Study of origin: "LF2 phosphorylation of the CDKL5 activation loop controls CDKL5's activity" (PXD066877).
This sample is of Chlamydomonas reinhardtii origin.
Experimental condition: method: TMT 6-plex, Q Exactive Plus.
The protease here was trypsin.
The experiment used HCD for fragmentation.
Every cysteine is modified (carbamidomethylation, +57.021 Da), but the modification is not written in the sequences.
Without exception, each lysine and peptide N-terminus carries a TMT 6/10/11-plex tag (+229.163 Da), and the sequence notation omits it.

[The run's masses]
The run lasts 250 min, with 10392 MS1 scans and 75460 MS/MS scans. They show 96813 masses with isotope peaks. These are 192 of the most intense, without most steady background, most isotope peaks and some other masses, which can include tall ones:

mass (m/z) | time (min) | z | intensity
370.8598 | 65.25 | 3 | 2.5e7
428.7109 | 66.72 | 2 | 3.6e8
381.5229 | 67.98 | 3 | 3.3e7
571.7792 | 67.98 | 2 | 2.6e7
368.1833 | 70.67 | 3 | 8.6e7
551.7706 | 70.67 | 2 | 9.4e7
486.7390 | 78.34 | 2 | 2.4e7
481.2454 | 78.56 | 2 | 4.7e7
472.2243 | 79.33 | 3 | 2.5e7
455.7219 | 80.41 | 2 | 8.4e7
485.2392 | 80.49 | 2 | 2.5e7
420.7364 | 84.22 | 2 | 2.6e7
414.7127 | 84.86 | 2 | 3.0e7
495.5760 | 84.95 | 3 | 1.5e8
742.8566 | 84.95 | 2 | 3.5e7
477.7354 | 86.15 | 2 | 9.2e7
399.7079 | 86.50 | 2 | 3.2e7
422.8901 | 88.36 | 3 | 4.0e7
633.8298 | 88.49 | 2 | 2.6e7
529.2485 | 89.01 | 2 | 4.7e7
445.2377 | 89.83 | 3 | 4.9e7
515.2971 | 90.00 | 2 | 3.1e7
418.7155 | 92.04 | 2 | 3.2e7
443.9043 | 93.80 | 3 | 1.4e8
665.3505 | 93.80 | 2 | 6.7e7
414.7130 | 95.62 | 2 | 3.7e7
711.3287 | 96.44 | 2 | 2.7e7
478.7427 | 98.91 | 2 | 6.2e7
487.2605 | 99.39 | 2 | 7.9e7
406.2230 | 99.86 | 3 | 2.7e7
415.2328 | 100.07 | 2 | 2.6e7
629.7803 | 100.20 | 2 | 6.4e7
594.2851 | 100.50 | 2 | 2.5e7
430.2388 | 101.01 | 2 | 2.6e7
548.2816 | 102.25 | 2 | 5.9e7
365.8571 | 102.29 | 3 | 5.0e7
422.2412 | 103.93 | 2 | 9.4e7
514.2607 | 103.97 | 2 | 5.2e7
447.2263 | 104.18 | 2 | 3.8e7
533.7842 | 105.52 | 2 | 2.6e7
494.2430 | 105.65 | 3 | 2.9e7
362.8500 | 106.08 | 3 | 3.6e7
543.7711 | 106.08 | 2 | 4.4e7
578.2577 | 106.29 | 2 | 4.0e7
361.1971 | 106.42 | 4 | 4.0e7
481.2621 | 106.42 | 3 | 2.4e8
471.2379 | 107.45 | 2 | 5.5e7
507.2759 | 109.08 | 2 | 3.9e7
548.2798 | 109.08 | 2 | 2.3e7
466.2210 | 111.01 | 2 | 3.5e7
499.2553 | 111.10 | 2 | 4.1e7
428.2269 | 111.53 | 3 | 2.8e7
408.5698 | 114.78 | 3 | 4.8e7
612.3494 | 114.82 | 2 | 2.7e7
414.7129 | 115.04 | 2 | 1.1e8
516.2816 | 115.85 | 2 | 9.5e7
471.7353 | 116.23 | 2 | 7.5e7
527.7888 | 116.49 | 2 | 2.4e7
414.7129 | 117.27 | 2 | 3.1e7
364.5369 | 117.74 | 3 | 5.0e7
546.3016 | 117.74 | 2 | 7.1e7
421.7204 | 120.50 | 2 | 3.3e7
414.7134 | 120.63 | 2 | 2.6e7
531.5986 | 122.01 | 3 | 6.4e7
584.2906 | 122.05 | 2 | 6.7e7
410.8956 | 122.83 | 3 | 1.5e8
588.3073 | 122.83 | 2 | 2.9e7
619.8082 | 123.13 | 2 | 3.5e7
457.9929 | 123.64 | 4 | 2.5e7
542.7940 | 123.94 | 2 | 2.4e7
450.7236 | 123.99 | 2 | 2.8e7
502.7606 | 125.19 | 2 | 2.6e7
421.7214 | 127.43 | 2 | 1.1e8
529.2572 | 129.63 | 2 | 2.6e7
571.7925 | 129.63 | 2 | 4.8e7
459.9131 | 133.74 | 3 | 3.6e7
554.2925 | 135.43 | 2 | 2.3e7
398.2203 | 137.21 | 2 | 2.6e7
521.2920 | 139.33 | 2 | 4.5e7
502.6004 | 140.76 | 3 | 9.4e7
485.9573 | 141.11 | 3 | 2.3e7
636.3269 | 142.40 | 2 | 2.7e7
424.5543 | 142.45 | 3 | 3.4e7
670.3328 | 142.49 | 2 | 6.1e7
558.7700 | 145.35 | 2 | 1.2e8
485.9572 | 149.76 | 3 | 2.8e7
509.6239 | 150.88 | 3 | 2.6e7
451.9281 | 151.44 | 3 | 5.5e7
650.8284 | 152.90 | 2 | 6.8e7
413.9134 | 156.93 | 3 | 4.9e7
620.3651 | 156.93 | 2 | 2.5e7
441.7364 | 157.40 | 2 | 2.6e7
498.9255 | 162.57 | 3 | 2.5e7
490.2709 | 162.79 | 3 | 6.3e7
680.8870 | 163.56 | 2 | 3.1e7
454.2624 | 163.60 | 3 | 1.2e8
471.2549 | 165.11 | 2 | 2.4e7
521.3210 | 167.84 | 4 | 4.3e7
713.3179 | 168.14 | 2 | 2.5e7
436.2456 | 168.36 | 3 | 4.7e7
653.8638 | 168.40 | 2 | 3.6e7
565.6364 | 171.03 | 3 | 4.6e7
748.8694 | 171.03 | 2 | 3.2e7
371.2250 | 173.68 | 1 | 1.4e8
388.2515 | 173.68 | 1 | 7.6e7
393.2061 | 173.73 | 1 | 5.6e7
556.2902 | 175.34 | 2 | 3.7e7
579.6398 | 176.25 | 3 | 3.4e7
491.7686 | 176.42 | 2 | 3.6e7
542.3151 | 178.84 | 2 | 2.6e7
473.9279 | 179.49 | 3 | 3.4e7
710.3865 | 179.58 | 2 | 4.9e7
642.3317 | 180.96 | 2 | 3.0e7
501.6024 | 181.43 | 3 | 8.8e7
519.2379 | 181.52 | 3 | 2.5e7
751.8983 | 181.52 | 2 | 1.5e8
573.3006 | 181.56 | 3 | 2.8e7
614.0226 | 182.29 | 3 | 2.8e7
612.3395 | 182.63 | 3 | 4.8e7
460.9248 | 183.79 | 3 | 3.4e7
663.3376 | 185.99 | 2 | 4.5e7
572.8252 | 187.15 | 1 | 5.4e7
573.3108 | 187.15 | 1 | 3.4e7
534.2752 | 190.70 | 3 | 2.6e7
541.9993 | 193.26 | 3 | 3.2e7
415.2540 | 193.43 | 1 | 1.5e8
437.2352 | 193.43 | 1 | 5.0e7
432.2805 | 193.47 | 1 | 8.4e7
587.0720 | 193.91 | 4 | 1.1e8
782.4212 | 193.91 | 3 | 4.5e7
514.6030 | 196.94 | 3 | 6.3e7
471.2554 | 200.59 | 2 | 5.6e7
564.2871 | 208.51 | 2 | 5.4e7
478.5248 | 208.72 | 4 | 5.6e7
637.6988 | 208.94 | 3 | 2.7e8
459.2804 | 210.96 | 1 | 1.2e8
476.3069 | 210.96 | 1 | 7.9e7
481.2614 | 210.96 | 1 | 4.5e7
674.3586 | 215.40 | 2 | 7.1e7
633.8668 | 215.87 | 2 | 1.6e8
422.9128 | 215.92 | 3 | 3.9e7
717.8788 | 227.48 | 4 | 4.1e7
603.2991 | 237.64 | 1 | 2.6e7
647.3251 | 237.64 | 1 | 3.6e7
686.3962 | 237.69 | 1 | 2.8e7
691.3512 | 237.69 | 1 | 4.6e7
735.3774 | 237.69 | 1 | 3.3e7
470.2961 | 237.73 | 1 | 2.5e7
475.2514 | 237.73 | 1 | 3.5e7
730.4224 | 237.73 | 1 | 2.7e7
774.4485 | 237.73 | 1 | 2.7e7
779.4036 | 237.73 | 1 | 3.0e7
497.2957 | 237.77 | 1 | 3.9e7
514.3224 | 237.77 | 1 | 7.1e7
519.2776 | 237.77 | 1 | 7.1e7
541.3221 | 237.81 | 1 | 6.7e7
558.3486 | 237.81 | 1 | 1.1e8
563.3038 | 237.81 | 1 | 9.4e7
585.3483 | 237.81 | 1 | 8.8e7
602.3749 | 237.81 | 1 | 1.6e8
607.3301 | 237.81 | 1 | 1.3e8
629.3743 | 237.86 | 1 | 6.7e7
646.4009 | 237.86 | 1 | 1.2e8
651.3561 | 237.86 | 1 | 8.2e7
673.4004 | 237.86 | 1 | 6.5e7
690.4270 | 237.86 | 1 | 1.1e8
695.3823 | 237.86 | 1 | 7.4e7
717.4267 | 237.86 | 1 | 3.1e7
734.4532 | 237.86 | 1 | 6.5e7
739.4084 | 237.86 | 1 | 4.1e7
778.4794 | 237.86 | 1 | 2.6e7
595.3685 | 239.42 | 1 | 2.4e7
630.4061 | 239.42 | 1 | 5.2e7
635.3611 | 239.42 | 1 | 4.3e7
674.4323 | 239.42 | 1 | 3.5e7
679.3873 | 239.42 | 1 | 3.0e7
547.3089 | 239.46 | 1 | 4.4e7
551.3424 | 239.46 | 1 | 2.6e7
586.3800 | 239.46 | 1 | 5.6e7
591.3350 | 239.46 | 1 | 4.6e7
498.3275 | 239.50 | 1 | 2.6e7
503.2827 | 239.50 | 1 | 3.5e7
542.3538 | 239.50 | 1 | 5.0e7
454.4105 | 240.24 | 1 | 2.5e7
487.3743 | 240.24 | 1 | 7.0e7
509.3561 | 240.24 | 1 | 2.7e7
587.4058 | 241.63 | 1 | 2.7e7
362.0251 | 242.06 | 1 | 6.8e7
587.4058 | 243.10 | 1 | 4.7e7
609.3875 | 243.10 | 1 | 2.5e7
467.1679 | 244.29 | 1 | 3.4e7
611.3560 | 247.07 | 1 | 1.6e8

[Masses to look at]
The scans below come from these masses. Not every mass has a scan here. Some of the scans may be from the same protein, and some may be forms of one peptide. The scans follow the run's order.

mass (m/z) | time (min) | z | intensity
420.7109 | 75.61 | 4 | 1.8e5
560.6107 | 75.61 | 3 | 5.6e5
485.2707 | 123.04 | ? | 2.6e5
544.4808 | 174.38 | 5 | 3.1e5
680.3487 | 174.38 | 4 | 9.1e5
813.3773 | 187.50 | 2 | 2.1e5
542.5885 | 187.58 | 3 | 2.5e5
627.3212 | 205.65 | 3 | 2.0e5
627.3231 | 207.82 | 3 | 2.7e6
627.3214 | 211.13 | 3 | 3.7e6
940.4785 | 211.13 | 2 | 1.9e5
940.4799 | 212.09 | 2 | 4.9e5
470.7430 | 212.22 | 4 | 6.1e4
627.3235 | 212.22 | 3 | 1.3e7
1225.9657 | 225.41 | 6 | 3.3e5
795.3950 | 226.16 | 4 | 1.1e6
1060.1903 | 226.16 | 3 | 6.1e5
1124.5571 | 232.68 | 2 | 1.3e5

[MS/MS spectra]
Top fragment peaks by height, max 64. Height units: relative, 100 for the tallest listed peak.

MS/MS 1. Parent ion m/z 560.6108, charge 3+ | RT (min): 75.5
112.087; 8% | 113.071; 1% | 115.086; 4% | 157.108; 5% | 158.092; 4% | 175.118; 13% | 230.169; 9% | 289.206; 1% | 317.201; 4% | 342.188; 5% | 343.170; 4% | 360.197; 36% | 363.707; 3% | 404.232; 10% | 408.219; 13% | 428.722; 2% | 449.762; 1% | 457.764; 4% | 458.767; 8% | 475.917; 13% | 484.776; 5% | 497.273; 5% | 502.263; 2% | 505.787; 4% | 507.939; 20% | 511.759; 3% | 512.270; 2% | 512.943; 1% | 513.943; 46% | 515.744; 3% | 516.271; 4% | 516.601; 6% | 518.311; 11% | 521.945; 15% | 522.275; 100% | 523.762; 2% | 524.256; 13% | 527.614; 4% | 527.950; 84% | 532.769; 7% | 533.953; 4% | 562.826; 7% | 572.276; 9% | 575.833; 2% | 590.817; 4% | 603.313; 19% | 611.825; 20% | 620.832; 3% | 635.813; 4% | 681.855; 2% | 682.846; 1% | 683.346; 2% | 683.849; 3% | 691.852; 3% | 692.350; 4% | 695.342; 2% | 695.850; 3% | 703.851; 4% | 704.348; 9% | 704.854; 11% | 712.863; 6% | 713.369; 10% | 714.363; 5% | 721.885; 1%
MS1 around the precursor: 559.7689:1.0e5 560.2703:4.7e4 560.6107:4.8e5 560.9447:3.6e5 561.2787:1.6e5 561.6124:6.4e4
Ions assigned:
* 175.12 = y1
* 360.20 = y3
* 572.28 = y5
* 428.72 = y7 2+
* 317.20 = b1
* 404.23 = b2
* 157.11 = y1-H2O
* 158.09 = y1-NH3
* 342.19 = y3-H2O
* 343.17 = y3-NH3
* 363.71 = b5-H3PO4 2+
* 505.79 = b7-H3PO4 2+
* 611.83 = b9-H3PO4 2+
* 289.21 = a1
* 527.95 = parent-H3PO4 3+
* 112.09 = immonium R-NH3
* 230.17 = intact tag
Top hit: SSPS(+79.97)RQRPDQGR (85%); or SS(+79.97)PSRQRPDQGR (15%)
Positional isomers that this scan does not fully resolve.
Source protein: Trichohyalin-plectin-homology domain-containing protein (CHLRE_14g629200v5, A8IUX7)

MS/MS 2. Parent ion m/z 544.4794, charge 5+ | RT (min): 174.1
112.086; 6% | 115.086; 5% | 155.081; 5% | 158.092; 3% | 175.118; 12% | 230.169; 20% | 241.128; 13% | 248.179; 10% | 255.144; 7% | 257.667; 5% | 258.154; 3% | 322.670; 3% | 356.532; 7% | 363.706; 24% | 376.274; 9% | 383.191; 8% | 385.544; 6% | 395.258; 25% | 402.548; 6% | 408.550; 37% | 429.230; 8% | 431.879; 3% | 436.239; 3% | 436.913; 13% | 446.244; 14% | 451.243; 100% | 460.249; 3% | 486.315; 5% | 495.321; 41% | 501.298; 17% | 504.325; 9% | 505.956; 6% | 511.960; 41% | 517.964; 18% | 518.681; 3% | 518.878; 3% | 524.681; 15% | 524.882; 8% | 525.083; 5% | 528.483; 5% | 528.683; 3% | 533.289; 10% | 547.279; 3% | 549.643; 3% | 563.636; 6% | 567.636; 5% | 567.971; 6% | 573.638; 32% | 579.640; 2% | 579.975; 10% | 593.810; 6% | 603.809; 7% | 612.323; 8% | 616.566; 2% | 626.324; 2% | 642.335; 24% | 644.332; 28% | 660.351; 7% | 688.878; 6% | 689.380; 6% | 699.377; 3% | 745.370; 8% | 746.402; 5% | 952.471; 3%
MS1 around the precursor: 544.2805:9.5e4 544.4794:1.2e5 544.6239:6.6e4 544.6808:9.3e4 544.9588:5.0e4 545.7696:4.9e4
Ions assigned:
* 175.12 = y1
* 460.25 = y4
* 547.28 = y5
* 644.33 = y6
* 322.67 = y6 2+
* 451.24 = y8 2+
* 593.81 = y11 2+
* 642.34 = y12 2+
* 257.67 = b2 2+
* 363.71 = b4 2+
* 356.53 = b7 3+
* 158.09 = y1-NH3
* 255.14 = y2-NH3
* 626.32 = y6-H2O
* 612.32 = b9-H3PO4 2+
* 524.68 = parent-H3PO4 5+
* 383.19 = int PGID
* 112.09 = immonium R-NH3
* 230.17 = intact tag
* 524.88 = parent-H3PO4 5+ M+1
* 525.08 = parent-H3PO4 5+ M+2
Top hit: QRPDQGRS(+79.97)SLPGIDTRPSTSPR as its M+1 isotope (50%); or QRPDQGRSS(+79.97)LPGIDTRPSTSPR as its M+1 isotope (45%)
Positional isomers that this scan does not fully resolve.
Source protein: Trichohyalin-plectin-homology domain-containing protein (CHLRE_14g629200v5, A8IUX7)

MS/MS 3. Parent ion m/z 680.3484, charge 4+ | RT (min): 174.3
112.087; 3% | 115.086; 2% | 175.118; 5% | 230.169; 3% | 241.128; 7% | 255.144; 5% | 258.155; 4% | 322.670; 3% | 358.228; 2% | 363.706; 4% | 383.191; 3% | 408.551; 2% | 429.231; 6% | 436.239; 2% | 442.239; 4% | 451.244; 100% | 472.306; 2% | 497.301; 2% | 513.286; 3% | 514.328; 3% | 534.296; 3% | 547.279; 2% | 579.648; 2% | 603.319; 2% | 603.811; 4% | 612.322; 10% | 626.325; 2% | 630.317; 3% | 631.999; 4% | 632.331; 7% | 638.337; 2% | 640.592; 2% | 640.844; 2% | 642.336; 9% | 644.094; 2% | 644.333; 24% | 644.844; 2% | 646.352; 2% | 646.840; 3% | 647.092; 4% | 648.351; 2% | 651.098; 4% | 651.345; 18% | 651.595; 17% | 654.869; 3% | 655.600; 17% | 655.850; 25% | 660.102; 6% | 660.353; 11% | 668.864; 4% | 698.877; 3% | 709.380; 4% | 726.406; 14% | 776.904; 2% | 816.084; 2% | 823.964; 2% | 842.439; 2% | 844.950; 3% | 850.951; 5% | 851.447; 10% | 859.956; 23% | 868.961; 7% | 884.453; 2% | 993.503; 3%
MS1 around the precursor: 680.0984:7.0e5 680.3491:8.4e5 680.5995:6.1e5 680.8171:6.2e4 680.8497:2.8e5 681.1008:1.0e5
Ions assigned:
* 175.12 = y1
* 547.28 = y5
* 644.33 = y6
* 322.67 = y6 2+
* 451.24 = y8 2+
* 642.34 = y12 2+
* 698.88 = y13 2+
* 358.23 = b1
* 514.33 = b2
* 726.41 = b4
* 363.71 = b4 2+
* 534.30 = b7 2+
* 255.14 = y2-NH3
* 442.24 = y4-H2O
* 626.33 = y6-H2O
* 884.45 = y8-NH3
* 776.90 = y15-H3PO4 2+
* 497.30 = b2-NH3
* 709.38 = b4-NH3
* 612.32 = b9-H3PO4 2+
* 668.86 = b10-H3PO4 2+
* 859.96 = b14-H3PO4 2+
* 655.60 = parent-H3PO4 4+
* 258.16 = int TR
* 383.19 = int PGID
* 112.09 = immonium R-NH3
* 230.17 = intact tag
* 655.85 = parent-H3PO4 4+ M+1
Top hit: QRPDQGRSS(+79.97)LPGIDTRPSTSPR as its M+1 isotope (60%); or QRPDQGRS(+79.97)SLPGIDTRPSTSPR as its M+1 isotope (35%)
Positional isomers that this scan does not fully resolve.
Source protein: Trichohyalin-plectin-homology domain-containing protein (CHLRE_14g629200v5, A8IUX7)

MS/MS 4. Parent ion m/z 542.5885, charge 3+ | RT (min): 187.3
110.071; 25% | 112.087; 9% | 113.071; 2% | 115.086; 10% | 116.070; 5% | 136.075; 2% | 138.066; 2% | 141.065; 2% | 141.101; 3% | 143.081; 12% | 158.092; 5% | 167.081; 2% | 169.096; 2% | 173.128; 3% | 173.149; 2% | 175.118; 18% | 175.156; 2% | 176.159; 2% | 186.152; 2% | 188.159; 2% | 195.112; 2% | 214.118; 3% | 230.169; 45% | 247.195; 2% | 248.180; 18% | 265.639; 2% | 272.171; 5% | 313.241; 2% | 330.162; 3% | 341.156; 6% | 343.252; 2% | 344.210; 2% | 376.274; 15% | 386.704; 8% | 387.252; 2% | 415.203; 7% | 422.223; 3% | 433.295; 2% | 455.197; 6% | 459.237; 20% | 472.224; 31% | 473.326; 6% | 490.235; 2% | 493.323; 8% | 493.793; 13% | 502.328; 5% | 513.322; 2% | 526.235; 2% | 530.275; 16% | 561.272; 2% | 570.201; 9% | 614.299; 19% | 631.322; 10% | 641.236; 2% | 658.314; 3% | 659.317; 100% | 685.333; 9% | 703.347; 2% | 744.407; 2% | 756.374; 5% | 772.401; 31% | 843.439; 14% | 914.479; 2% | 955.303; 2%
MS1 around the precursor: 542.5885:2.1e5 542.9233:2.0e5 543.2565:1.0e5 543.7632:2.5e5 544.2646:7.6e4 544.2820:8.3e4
Ions assigned:
* 175.12 = y1
* 570.20 = y5
* 641.24 = y6
* 344.21 = b1
* 459.24 = b2
* 530.28 = b3
* 659.32 = b4
* 772.40 = b5
* 843.44 = b6
* 914.48 = b7
* 158.09 = y1-NH3
* 415.20 = y4-H3PO4
* 472.22 = y5-H3PO4
* 614.30 = y7-H3PO4
* 685.33 = y8-H3PO4
* 756.37 = y9-H3PO4
* 631.32 = a4
* 744.41 = a5
* 115.09 = int AA-CO
* 143.08 = int AA
* 214.12 = int AAA
* 112.09 = immonium R-NH3
* 230.17 = intact tag
Top hit: NDAELAAAAGGNS(+79.97)R (99%)
Source protein: Trichohyalin-plectin-homology domain-containing protein (CHLRE_14g629200v5, A8IUX7)

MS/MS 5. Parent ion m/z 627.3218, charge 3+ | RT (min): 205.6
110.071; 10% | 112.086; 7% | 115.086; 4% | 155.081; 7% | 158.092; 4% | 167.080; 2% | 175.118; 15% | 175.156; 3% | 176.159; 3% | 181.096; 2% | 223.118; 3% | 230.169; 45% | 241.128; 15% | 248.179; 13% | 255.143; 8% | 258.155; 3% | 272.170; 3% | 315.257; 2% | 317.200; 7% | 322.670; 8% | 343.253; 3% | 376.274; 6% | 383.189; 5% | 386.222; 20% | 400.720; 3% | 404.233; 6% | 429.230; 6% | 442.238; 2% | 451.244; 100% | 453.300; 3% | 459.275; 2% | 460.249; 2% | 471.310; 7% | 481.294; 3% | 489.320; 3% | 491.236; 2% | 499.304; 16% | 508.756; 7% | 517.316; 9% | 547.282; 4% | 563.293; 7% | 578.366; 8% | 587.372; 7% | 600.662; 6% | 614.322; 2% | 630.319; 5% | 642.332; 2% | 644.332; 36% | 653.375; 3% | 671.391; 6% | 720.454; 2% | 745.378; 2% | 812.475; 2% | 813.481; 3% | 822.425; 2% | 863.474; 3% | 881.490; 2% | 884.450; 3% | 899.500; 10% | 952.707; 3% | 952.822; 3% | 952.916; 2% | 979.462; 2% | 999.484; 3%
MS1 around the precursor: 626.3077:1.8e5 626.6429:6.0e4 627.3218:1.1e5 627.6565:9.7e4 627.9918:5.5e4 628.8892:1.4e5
Ions assigned:
* 175.12 = y1
* 272.17 = y2
* 460.25 = y4
* 547.28 = y5
* 644.33 = y6
* 322.67 = y6 2+
* 400.72 = y7 2+
* 451.24 = y8 2+
* 508.76 = y9 2+
* 642.33 = y12 2+
* 317.20 = b1
* 979.46 = b7
* 158.09 = y1-NH3
* 255.14 = y2-NH3
* 442.24 = y4-H2O
* 884.45 = y8-NH3
* 999.48 = y9-NH3
* 386.22 = b2-H3PO4
* 499.30 = b3-H3PO4
* 653.38 = b5-H3PO4
* 881.49 = b7-H3PO4
* 155.08 = int PG
* 258.16 = int TR
* 383.19 = int PGID
* 112.09 = immonium R-NH3
* 230.17 = intact tag
Top hit: SS(+79.97)LPGIDTRPSTSPR (95%)
Source protein: Trichohyalin-plectin-homology domain-containing protein (CHLRE_14g629200v5, A8IUX7)

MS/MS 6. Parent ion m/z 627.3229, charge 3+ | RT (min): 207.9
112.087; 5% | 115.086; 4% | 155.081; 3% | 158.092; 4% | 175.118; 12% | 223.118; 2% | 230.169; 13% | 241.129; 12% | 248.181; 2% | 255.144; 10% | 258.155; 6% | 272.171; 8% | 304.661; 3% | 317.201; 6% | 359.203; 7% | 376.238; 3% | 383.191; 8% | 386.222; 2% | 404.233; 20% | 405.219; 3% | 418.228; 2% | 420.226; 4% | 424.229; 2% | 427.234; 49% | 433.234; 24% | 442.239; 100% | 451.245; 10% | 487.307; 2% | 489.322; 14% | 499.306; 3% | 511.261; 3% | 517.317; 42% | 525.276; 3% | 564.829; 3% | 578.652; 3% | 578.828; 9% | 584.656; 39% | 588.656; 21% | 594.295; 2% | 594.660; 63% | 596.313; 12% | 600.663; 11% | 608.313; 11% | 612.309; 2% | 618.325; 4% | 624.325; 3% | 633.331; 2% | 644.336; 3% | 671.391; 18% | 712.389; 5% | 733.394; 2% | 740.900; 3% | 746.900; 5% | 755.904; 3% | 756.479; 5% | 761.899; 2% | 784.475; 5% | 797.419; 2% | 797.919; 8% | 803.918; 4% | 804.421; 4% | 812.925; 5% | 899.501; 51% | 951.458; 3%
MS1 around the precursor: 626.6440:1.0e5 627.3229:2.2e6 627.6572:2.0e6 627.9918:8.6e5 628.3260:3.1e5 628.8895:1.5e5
Same precursor as scan 5, but 2 min later. A modification may sit on another residue here, which would move the fragments between the two sites. Shared peaks include scan 5's b1, y1 and y2.
Ions assigned:
* 175.12 = y1
* 272.17 = y2
* 359.20 = y3
* 317.20 = b1
* 404.23 = b2
* 517.32 = b3
* 671.39 = b5
* 784.48 = b6
* 899.50 = b7
* 578.83 = b9 2+
* 158.09 = y1-NH3
* 255.14 = y2-NH3
* 442.24 = y4-H2O
* 633.33 = y12-H3PO4 2+
* 733.39 = y14-H3PO4 2+
* 386.22 = b2-H2O
* 499.31 = b3-H2O
* 712.39 = b12-H3PO4 2+
* 755.90 = b13-H3PO4 2+
* 376.24 = a2
* 489.32 = a3
* 756.48 = a6
* 594.66 = parent-H3PO4 3+
* 155.08 = int PG
* 258.16 = int TR
* 383.19 = int PGID
* 112.09 = immonium R-NH3
* 230.17 = intact tag
Top hit: SSLPGIDTRPS(+79.97)TSPR (60%); or SSLPGIDT(+79.97)RPSTSPR (35%)
Positional isomers that this scan does not fully resolve.
Source protein: Trichohyalin-plectin-homology domain-containing protein (CHLRE_14g629200v5, A8IUX7)

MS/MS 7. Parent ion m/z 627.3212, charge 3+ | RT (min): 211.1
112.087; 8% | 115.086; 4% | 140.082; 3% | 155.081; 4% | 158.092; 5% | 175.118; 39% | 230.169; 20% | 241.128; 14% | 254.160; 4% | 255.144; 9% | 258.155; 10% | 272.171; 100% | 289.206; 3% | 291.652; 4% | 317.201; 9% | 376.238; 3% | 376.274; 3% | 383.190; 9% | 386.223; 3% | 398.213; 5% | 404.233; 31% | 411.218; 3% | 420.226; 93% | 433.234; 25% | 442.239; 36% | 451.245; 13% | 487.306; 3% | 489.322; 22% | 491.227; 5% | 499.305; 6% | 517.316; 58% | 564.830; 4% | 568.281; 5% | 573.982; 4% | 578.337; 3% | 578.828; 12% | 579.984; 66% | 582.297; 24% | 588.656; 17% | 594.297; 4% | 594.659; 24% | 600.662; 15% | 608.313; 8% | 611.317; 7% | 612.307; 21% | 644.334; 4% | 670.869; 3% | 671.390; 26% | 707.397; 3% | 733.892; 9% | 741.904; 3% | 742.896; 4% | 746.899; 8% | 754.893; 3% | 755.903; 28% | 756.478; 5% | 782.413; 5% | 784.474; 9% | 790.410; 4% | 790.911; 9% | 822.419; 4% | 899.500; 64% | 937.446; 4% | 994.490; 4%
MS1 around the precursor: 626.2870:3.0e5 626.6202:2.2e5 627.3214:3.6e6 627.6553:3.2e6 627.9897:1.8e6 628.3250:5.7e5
The same precursor as scan 5, but 6 min later. A modification may sit on another residue here, which would move the fragments between the two sites. Shared peaks include scan 5's b1, y1 and y2.
Ions assigned:
* 175.12 = y1
* 272.17 = y2
* 491.23 = y8 2+
* 317.20 = b1
* 404.23 = b2
* 517.32 = b3
* 671.39 = b5
* 784.47 = b6
* 899.50 = b7
* 578.83 = b9 2+
* 670.87 = b11 2+
* 158.09 = y1-NH3
* 254.16 = y2-H2O
* 255.14 = y2-NH3
* 442.24 = y4-H3PO4
* 386.22 = b2-H2O
* 499.31 = b3-H2O
* 755.90 = b13-H3PO4 2+
* 289.21 = a1
* 376.24 = a2
* 489.32 = a3
* 756.48 = a6
* 594.66 = parent-H3PO4 3+
* 155.08 = int PG
* 258.16 = int TR
* 383.19 = int PGID
* 112.09 = immonium R-NH3
* 230.17 = intact tag
Top hit: SSLPGIDTRPSTS(+79.97)PR (90%); or SSLPGIDTRPS(+79.97)TSPR (5%)
Positional isomers that this scan does not fully resolve.
Source protein: Trichohyalin-plectin-homology domain-containing protein (CHLRE_14g629200v5, A8IUX7)

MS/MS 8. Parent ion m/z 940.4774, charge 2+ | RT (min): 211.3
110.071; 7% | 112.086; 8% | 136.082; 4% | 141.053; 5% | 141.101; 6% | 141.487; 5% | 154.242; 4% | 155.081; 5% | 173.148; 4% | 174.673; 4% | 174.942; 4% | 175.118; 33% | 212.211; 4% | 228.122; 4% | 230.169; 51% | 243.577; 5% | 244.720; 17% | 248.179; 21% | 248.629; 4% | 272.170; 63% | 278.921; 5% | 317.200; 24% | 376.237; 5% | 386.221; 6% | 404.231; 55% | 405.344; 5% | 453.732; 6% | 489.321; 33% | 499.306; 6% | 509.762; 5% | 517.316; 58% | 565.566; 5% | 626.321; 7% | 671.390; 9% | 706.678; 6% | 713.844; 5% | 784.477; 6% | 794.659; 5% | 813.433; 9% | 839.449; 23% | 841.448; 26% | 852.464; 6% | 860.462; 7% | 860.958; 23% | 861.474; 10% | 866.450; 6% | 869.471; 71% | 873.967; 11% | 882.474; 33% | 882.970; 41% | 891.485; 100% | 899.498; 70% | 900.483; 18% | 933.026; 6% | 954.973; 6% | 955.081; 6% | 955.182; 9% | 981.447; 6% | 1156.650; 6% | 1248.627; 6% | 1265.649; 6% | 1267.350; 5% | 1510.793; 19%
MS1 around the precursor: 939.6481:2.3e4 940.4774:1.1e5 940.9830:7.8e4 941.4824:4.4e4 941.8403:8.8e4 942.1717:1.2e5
Same neutral mass as scan 7, in a different charge state and at about the same time. Recurring here: that scan's b1, b2, b3, b5, b6, b7, y1 and y2.
Ions assigned:
* 175.12 = y1
* 272.17 = y2
* 981.45 = y8
* 317.20 = b1
* 404.23 = b2
* 517.32 = b3
* 671.39 = b5
* 784.48 = b6
* 899.50 = b7
* 1156.65 = b9
* 626.32 = y6-H3PO4
* 1265.65 = y12-H3PO4
* 386.22 = b2-H2O
* 499.31 = b3-H2O
* 1510.79 = b13-H3PO4
* 376.24 = a2
* 489.32 = a3
* 891.49 = parent-H3PO4 2+
* 155.08 = int PG
* 112.09 = immonium R-NH3
* 230.17 = intact tag
Top hit: SSLPGIDTRPSTS(+79.97)PR (90%)
Source protein: Trichohyalin-plectin-homology domain-containing protein (CHLRE_14g629200v5, A8IUX7)

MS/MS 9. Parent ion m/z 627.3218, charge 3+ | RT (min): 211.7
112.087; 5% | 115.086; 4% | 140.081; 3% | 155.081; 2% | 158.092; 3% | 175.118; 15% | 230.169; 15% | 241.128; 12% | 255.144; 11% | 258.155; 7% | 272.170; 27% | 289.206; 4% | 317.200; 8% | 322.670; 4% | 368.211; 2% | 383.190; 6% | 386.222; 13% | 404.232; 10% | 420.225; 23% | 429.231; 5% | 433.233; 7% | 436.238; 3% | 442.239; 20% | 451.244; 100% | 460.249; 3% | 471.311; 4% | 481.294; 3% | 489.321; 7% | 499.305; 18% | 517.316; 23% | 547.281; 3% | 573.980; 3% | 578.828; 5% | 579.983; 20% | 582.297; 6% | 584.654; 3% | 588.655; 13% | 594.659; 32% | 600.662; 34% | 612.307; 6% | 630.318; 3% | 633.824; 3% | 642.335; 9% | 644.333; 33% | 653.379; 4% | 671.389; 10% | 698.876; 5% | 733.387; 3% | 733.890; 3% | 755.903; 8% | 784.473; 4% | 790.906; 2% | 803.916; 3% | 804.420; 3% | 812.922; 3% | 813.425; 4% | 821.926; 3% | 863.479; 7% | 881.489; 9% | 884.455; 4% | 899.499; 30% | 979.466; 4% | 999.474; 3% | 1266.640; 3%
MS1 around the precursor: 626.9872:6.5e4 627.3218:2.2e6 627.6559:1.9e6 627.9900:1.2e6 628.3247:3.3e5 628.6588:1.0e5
The same precursor as scan 5, but 6 min later. The peaks in common include that scan's y1, y2, y4, y5, y6, y6 2+, y8 2+ and y12 2+.
Ions assigned:
* 175.12 = y1
* 272.17 = y2
* 460.25 = y4
* 547.28 = y5
* 644.33 = y6
* 322.67 = y6 2+
* 451.24 = y8 2+
* 642.34 = y12 2+
* 698.88 = y13 2+
* 317.20 = b1
* 979.47 = b7
* 158.09 = y1-NH3
* 255.14 = y2-NH3
* 442.24 = y4-H2O
* 884.46 = y8-NH3
* 999.47 = y9-NH3
* 1266.64 = y12-NH3
* 633.82 = y12-NH3 2+
* 733.39 = y14-H3PO4 2+
* 386.22 = b2-H3PO4
* 499.31 = b3-H3PO4
* 653.38 = b5-H3PO4
* 881.49 = b7-H3PO4
* 755.90 = b13-H3PO4 2+
* 289.21 = a1
* 594.66 = parent-H3PO4 3+
* 155.08 = int PG
* 258.16 = int TR
* 383.19 = int PGID
* 112.09 = immonium R-NH3
* 230.17 = intact tag
* 733.89 = y14-H3PO4 2+ M+1
Top hit: SS(+79.97)LPGIDTRPSTSPR (98%)
Source protein: Trichohyalin-plectin-homology domain-containing protein (CHLRE_14g629200v5, A8IUX7)

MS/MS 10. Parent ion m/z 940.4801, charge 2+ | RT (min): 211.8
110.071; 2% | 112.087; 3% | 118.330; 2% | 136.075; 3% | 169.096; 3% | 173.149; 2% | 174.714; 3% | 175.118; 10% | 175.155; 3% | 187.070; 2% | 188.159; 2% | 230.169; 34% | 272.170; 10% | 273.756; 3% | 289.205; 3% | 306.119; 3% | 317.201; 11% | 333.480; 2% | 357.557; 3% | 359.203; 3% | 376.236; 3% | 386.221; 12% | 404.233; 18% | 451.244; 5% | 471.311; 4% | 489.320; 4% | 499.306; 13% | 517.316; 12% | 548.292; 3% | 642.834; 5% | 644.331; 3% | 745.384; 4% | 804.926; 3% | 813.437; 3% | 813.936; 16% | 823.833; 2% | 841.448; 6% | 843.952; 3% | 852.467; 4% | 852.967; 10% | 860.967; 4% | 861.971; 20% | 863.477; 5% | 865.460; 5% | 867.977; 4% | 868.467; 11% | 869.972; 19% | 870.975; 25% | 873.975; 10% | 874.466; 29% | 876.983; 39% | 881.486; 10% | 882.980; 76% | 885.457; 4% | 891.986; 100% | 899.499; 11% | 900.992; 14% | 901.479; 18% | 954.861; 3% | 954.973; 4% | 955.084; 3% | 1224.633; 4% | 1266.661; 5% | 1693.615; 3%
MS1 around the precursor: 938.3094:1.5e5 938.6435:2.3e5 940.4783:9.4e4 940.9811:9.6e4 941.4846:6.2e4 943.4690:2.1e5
The same neutral mass as scan 5, in a different charge state, but 6 min later. A modification may sit on another residue here, which would move the fragments between the two sites. The peaks in common include that scan's b1, y1, y2 and y6.
Ions assigned:
* 175.12 = y1
* 272.17 = y2
* 359.20 = y3
* 644.33 = y6
* 317.20 = b1
* 404.23 = b2
* 517.32 = b3
* 899.50 = b7
* 386.22 = b2-H2O
* 499.31 = b3-H2O
* 881.49 = b7-H2O
* 289.21 = a1
* 376.24 = a2
* 489.32 = a3
* 112.09 = immonium R-NH3
* 230.17 = intact tag
Top hit: SSLPGIDT(+79.97)RPSTSPR (85%); or SS(+79.97)LPGIDTRPSTSPR (5%)
Positional isomers that this scan does not fully resolve.
Source protein: Trichohyalin-plectin-homology domain-containing protein (CHLRE_14g629200v5, A8IUX7)

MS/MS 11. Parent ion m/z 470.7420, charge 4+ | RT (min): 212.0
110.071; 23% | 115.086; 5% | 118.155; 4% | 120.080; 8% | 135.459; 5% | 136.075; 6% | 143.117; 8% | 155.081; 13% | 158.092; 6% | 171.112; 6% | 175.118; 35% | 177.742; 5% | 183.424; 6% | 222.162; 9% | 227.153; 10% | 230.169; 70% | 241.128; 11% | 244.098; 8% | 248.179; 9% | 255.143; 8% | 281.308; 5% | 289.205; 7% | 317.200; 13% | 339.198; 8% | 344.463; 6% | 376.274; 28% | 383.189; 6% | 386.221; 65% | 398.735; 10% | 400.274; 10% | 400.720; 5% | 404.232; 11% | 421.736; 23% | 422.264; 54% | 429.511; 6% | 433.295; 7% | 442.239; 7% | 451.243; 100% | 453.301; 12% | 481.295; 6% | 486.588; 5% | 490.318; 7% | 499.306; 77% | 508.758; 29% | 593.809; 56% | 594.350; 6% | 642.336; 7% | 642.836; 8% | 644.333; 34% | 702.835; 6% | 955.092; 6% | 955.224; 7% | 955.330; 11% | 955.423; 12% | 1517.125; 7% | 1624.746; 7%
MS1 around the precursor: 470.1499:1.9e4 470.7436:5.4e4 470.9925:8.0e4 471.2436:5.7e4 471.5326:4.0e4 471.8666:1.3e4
Same neutral mass as scan 5, in a different charge state, but 6 min later. Recurring here: that scan's b1, y1, y6, y7 2+, y8 2+, y9 2+ and y12 2+.
Ions assigned:
* 175.12 = y1
* 644.33 = y6
* 400.72 = y7 2+
* 451.24 = y8 2+
* 508.76 = y9 2+
* 593.81 = y11 2+
* 642.34 = y12 2+
* 317.20 = b1
* 158.09 = y1-NH3
* 255.14 = y2-NH3
* 442.24 = y4-H2O
* 386.22 = b2-H3PO4
* 499.31 = b3-H3PO4
* 289.21 = a1
* 143.12 = int GI-CO
* 155.08 = int PG
* 171.11 = int GI
* 383.19 = int PGID
* 230.17 = intact tag
* 642.84 = y12 2+ M+1
Top hit: SS(+79.97)LPGIDTRPSTSPR (98%)
Source protein: Trichohyalin-plectin-homology domain-containing protein (CHLRE_14g629200v5, A8IUX7)

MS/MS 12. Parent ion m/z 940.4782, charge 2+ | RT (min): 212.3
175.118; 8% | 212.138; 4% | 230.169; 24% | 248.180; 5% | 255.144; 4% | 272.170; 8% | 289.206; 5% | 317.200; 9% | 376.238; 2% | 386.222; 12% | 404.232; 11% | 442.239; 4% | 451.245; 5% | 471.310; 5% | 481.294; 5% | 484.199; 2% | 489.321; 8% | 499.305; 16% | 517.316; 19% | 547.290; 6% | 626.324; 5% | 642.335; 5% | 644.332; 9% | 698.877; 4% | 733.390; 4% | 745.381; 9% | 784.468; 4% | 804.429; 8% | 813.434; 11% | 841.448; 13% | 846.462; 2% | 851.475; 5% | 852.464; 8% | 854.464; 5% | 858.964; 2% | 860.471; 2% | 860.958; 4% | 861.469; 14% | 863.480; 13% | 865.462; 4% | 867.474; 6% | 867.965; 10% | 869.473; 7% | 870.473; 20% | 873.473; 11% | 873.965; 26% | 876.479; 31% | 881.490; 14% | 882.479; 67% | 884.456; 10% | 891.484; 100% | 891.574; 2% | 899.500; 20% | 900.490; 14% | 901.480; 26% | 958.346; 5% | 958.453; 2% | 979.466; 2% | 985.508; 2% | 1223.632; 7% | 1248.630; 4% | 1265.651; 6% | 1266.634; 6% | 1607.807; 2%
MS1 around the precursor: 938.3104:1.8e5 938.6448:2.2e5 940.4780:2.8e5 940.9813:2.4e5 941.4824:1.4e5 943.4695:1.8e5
Same neutral mass as scan 7, in a different charge state. A modification may sit on another residue here, which would move the fragments between the two sites. Shared peaks include scan 7's b1, y1 and y2.
Ions assigned:
* 175.12 = y1
* 272.17 = y2
* 644.33 = y6
* 901.48 = y8
* 451.25 = y8 2+
* 642.34 = y12 2+
* 698.88 = y13 2+
* 317.20 = b1
* 484.20 = b2
* 979.47 = b7
* 255.14 = y2-NH3
* 442.24 = y4-H2O
* 626.32 = y6-H2O
* 884.46 = y8-NH3
* 1265.65 = y12-H2O
* 1266.63 = y12-NH3
* 733.39 = y14-H3PO4 2+
* 386.22 = b2-H3PO4
* 499.31 = b3-H3PO4
* 881.49 = b7-H3PO4
* 804.43 = b14-H3PO4 2+
* 289.21 = a1
* 891.48 = parent-H3PO4 2+
* 230.17 = intact tag
Top hit: SS(+79.97)LPGIDTRPSTSPR (98%)
Source protein: Trichohyalin-plectin-homology domain-containing protein (CHLRE_14g629200v5, A8IUX7)

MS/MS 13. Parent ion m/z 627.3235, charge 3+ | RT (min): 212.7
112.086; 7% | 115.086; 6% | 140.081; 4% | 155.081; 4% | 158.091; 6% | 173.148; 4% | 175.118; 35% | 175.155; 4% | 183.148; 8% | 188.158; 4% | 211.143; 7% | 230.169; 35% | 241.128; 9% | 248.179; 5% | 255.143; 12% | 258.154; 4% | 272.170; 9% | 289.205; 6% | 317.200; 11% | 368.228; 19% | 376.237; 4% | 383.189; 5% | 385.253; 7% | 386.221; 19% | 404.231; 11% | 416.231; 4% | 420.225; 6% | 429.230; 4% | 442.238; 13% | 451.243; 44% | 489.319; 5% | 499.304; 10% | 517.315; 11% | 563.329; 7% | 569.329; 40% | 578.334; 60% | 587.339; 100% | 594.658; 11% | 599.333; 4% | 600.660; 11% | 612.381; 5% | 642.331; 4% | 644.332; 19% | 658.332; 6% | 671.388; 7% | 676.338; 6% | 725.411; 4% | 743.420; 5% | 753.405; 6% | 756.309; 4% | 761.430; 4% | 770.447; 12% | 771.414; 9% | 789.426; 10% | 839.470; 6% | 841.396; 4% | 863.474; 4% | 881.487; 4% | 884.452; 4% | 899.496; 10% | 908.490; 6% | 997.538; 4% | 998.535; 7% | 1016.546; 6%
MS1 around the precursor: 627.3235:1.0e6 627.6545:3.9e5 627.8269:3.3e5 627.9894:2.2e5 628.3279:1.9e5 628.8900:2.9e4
Same neutral mass as scan 10, in a different charge state. Shared peaks include scan 10's b1, b2, b3, b7, y1, y2 and y6.
Ions assigned:
* 175.12 = y1
* 272.17 = y2
* 644.33 = y6
* 317.20 = b1
* 404.23 = b2
* 517.32 = b3
* 671.39 = b5
* 899.50 = b7
* 158.09 = y1-NH3
* 255.14 = y2-NH3
* 442.24 = y4-H2O
* 386.22 = b2-H2O
* 499.30 = b3-H2O
* 881.49 = b7-H2O
* 658.33 = b10-H2O 2+
* 289.21 = a1
* 376.24 = a2
* 489.32 = a3
* 594.66 = parent-H3PO4 3+
* 383.19 = int PGID
* 112.09 = immonium R-NH3
* 230.17 = intact tag
Top hit: SSLPGIDT(+79.97)RPSTSPR (95%)
Source protein: Trichohyalin-plectin-homology domain-containing protein (CHLRE_14g629200v5, A8IUX7)

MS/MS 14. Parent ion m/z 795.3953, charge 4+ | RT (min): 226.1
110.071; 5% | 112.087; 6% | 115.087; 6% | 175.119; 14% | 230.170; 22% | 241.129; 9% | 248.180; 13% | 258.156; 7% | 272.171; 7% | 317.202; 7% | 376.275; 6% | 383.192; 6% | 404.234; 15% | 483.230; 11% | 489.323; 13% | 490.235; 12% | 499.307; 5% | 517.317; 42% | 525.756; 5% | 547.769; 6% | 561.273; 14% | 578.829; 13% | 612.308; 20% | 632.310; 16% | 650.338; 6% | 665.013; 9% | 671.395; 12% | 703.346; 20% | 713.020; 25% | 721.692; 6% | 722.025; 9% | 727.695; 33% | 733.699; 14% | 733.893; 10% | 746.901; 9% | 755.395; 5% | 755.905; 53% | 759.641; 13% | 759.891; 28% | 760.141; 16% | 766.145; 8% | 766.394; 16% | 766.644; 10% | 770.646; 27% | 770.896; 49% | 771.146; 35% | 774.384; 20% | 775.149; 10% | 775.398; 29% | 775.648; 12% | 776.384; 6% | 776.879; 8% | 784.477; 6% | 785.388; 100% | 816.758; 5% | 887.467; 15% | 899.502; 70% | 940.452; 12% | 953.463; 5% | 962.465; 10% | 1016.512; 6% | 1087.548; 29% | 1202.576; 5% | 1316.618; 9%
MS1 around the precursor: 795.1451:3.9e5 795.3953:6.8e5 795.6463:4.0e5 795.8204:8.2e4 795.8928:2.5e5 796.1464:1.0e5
Ions assigned:
* 175.12 = y1
* 490.24 = y5
* 561.27 = y6
* 632.31 = y7
* 703.35 = y8
* 774.38 = y9
* 887.47 = y10
* 1016.51 = y11
* 1087.55 = y12
* 1202.58 = y13
* 1316.62 = y14
* 785.39 = y16 2+
* 317.20 = b1
* 404.23 = b2
* 517.32 = b3
* 671.40 = b5
* 784.48 = b6
* 899.50 = b7
* 578.83 = b9 2+
* 776.38 = y16-H2O 2+
* 776.88 = y16-NH3 2+
* 962.47 = y20-H3PO4 2+
* 499.31 = b3-H2O
* 755.91 = b13-H3PO4 2+
* 489.32 = a3
* 770.65 = parent-H3PO4 4+
* 258.16 = int TR
* 383.19 = int PGID
* 483.23 = int PRND
* 112.09 = immonium R-NH3
* 230.17 = intact tag
* 770.90 = parent-H3PO4 4+ M+1
* 771.15 = parent-H3PO4 4+ M+2
Top hit: SSLPGIDTRPSTS(+79.97)PRNDAELAAAAGGNSR as its M+1 isotope (98%)
Source protein: Trichohyalin-plectin-homology domain-containing protein (CHLRE_14g629200v5, A8IUX7)

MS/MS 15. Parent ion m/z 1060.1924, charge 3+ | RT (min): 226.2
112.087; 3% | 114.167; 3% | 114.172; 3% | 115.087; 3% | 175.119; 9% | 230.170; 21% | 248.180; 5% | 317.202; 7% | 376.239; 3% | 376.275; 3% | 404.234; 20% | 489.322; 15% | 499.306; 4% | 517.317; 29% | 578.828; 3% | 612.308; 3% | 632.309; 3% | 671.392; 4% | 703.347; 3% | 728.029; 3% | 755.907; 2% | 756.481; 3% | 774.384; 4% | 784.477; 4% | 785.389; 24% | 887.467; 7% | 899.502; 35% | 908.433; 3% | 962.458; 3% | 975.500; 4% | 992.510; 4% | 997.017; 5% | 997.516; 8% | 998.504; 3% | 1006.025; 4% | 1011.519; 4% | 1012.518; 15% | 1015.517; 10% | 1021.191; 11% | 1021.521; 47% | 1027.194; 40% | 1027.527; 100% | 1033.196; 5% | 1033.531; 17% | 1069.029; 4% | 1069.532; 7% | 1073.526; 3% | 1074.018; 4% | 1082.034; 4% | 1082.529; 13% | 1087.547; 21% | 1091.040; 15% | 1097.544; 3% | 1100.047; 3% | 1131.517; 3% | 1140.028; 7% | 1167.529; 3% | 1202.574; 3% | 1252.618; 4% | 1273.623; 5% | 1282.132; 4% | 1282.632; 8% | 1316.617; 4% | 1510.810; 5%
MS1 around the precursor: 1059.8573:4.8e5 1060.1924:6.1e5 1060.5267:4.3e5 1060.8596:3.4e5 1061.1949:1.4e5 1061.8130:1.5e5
Ions assigned:
* 175.12 = y1
* 632.31 = y7
* 703.35 = y8
* 774.38 = y9
* 887.47 = y10
* 1087.55 = y12
* 1202.57 = y13
* 1316.62 = y14
* 785.39 = y16 2+
* 1140.03 = y22 2+
* 317.20 = b1
* 404.23 = b2
* 517.32 = b3
* 671.39 = b5
* 784.48 = b6
* 899.50 = b7
* 578.83 = b9 2+
* 1273.62 = b22 2+
* 998.50 = y11-H2O
* 1069.53 = y12-H2O
* 962.46 = y20-H3PO4 2+
* 1091.04 = y22-H3PO4 2+
* 1131.52 = y22-NH3 2+
* 1282.13 = y26-H3PO4 2+
* 499.31 = b3-H2O
* 1510.81 = b13-H3PO4
* 755.91 = b13-H3PO4 2+
* 997.02 = b17-H3PO4 2+
* 376.24 = a2
* 489.32 = a3
* 756.48 = a6
* 1027.19 = parent-H3PO4 3+
* 112.09 = immonium R-NH3
* 230.17 = intact tag
* 997.52 = b17-H3PO4 2+ M+1
* 1027.53 = parent-H3PO4 3+ M+1
* 1282.63 = y26-H3PO4 2+ M+1
Top hit: SSLPGIDTRPSTS(+79.97)PRNDAELAAAAGGNSR as its M+1 isotope (85%); or SSLPGIDTRPS(+79.97)TSPRNDAELAAAAGGNSR as its M+1 isotope (10%)
Positional isomers that this scan does not fully resolve.
Source protein: Trichohyalin-plectin-homology domain-containing protein (CHLRE_14g629200v5, A8IUX7)

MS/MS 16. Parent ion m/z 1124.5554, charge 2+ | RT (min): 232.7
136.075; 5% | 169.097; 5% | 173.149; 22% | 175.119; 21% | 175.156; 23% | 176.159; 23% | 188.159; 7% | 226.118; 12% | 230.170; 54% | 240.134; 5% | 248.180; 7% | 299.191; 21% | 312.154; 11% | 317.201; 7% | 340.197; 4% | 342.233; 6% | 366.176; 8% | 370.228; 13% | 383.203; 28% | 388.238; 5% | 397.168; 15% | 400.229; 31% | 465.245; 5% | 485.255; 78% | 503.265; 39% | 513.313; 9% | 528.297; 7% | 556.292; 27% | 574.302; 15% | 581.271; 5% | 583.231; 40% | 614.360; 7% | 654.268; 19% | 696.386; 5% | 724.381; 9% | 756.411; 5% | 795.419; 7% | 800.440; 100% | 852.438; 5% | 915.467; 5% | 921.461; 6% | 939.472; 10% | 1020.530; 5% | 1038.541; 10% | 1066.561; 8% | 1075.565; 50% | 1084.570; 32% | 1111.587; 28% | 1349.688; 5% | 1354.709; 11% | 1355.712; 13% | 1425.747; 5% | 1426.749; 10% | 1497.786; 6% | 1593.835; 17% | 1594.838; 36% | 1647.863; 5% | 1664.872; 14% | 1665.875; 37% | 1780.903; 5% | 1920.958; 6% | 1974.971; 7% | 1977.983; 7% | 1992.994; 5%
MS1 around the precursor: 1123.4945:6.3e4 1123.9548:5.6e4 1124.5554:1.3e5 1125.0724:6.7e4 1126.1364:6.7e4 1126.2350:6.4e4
Ions assigned:
* 175.12 = y1
* 400.23 = y3
* 513.31 = y4
* 614.36 = y5
* 800.44 = y6
* 915.47 = y7
* 1111.59 = y9
* 556.29 = y9 2+
* 1354.71 = y12
* 1425.75 = y13
* 1593.84 = y15
* 1664.87 = y16
* 397.17 = b1
* 583.23 = b3
* 654.27 = b4
* 383.20 = y3-NH3
* 370.23 = b2-H3PO4
* 485.26 = b3-H3PO4
* 724.38 = b6-H3PO4
* 795.42 = b7-H3PO4
* 852.44 = b8-H3PO4
* 939.47 = b9-H3PO4
* 1038.54 = b10-H3PO4
* 1349.69 = b13-H3PO4
* 169.10 = int AP
* 226.12 = int PQ
* 240.13 = int APA
* 312.15 = int PVD
* 230.17 = intact tag
* 1355.71 = y12 M+1
* 1426.75 = y13 M+1
* 1594.84 = y15 M+1
* 1665.88 = y16 M+1
Top hit: S(+79.97)ADAPAAGSVPVDWTLPQR as its M+1 isotope (99%)
Source protein: Trichohyalin-plectin-homology domain-containing protein (CHLRE_14g629200v5, A8IUX7)

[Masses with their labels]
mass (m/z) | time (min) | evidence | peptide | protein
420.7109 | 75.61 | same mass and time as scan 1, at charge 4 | SSPS(+79.97)RQRPDQGR (site uncertain) | Trichohyalin-plectin-homology domain-containing protein (A8IUX7)
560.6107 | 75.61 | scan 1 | SSPS(+79.97)RQRPDQGR (site uncertain) | Trichohyalin-plectin-homology domain-containing protein (A8IUX7)
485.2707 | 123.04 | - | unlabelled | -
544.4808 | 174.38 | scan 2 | QRPDQGRS(+79.97)SLPGIDTRPSTSPR as its M+1 isotope (site uncertain) | Trichohyalin-plectin-homology domain-containing protein (A8IUX7)
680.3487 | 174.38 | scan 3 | QRPDQGRSS(+79.97)LPGIDTRPSTSPR as its M+1 isotope (site uncertain) | Trichohyalin-plectin-homology domain-containing protein (A8IUX7)
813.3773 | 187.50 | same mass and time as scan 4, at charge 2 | NDAELAAAAGGNS(+79.97)R | Trichohyalin-plectin-homology domain-containing protein (A8IUX7)
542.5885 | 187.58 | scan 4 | NDAELAAAAGGNS(+79.97)R | Trichohyalin-plectin-homology domain-containing protein (A8IUX7)
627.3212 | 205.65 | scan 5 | SS(+79.97)LPGIDTRPSTSPR | Trichohyalin-plectin-homology domain-containing protein (A8IUX7)
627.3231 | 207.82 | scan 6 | SSLPGIDTRPS(+79.97)TSPR (site uncertain) | Trichohyalin-plectin-homology domain-containing protein (A8IUX7)
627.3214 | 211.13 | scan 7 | SSLPGIDTRPSTS(+79.97)PR (site uncertain) | Trichohyalin-plectin-homology domain-containing protein (A8IUX7)
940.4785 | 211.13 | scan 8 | SSLPGIDTRPSTS(+79.97)PR | Trichohyalin-plectin-homology domain-containing protein (A8IUX7)
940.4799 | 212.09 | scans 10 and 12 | SS(+79.97)LPGIDTRPSTSPR | Trichohyalin-plectin-homology domain-containing protein (A8IUX7)
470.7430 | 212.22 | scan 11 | SS(+79.97)LPGIDTRPSTSPR | Trichohyalin-plectin-homology domain-containing protein (A8IUX7)
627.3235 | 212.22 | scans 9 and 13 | SS(+79.97)LPGIDTRPSTSPR | Trichohyalin-plectin-homology domain-containing protein (A8IUX7)
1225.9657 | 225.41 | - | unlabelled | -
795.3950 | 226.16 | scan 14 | SSLPGIDTRPSTS(+79.97)PRNDAELAAAAGGNSR as its M+1 isotope | Trichohyalin-plectin-homology domain-containing protein (A8IUX7)
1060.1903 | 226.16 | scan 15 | SSLPGIDTRPSTS(+79.97)PRNDAELAAAAGGNSR as its M+1 isotope (site uncertain) | Trichohyalin-plectin-homology domain-containing protein (A8IUX7)
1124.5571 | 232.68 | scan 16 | S(+79.97)ADAPAAGSVPVDWTLPQR as its M+1 isotope | Trichohyalin-plectin-homology domain-containing protein (A8IUX7)

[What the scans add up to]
- Scans 1, 2, 3, 4, 5, 6, 7, 8, 9, 10, 11, 12, 13, 14, 15 and 16: 6 peptides of Trichohyalin-plectin-homology domain-containing protein (CHLRE_14g629200v5, A8IUX7). These scans cover residues 78-118 and 129-147 of its 522 residues.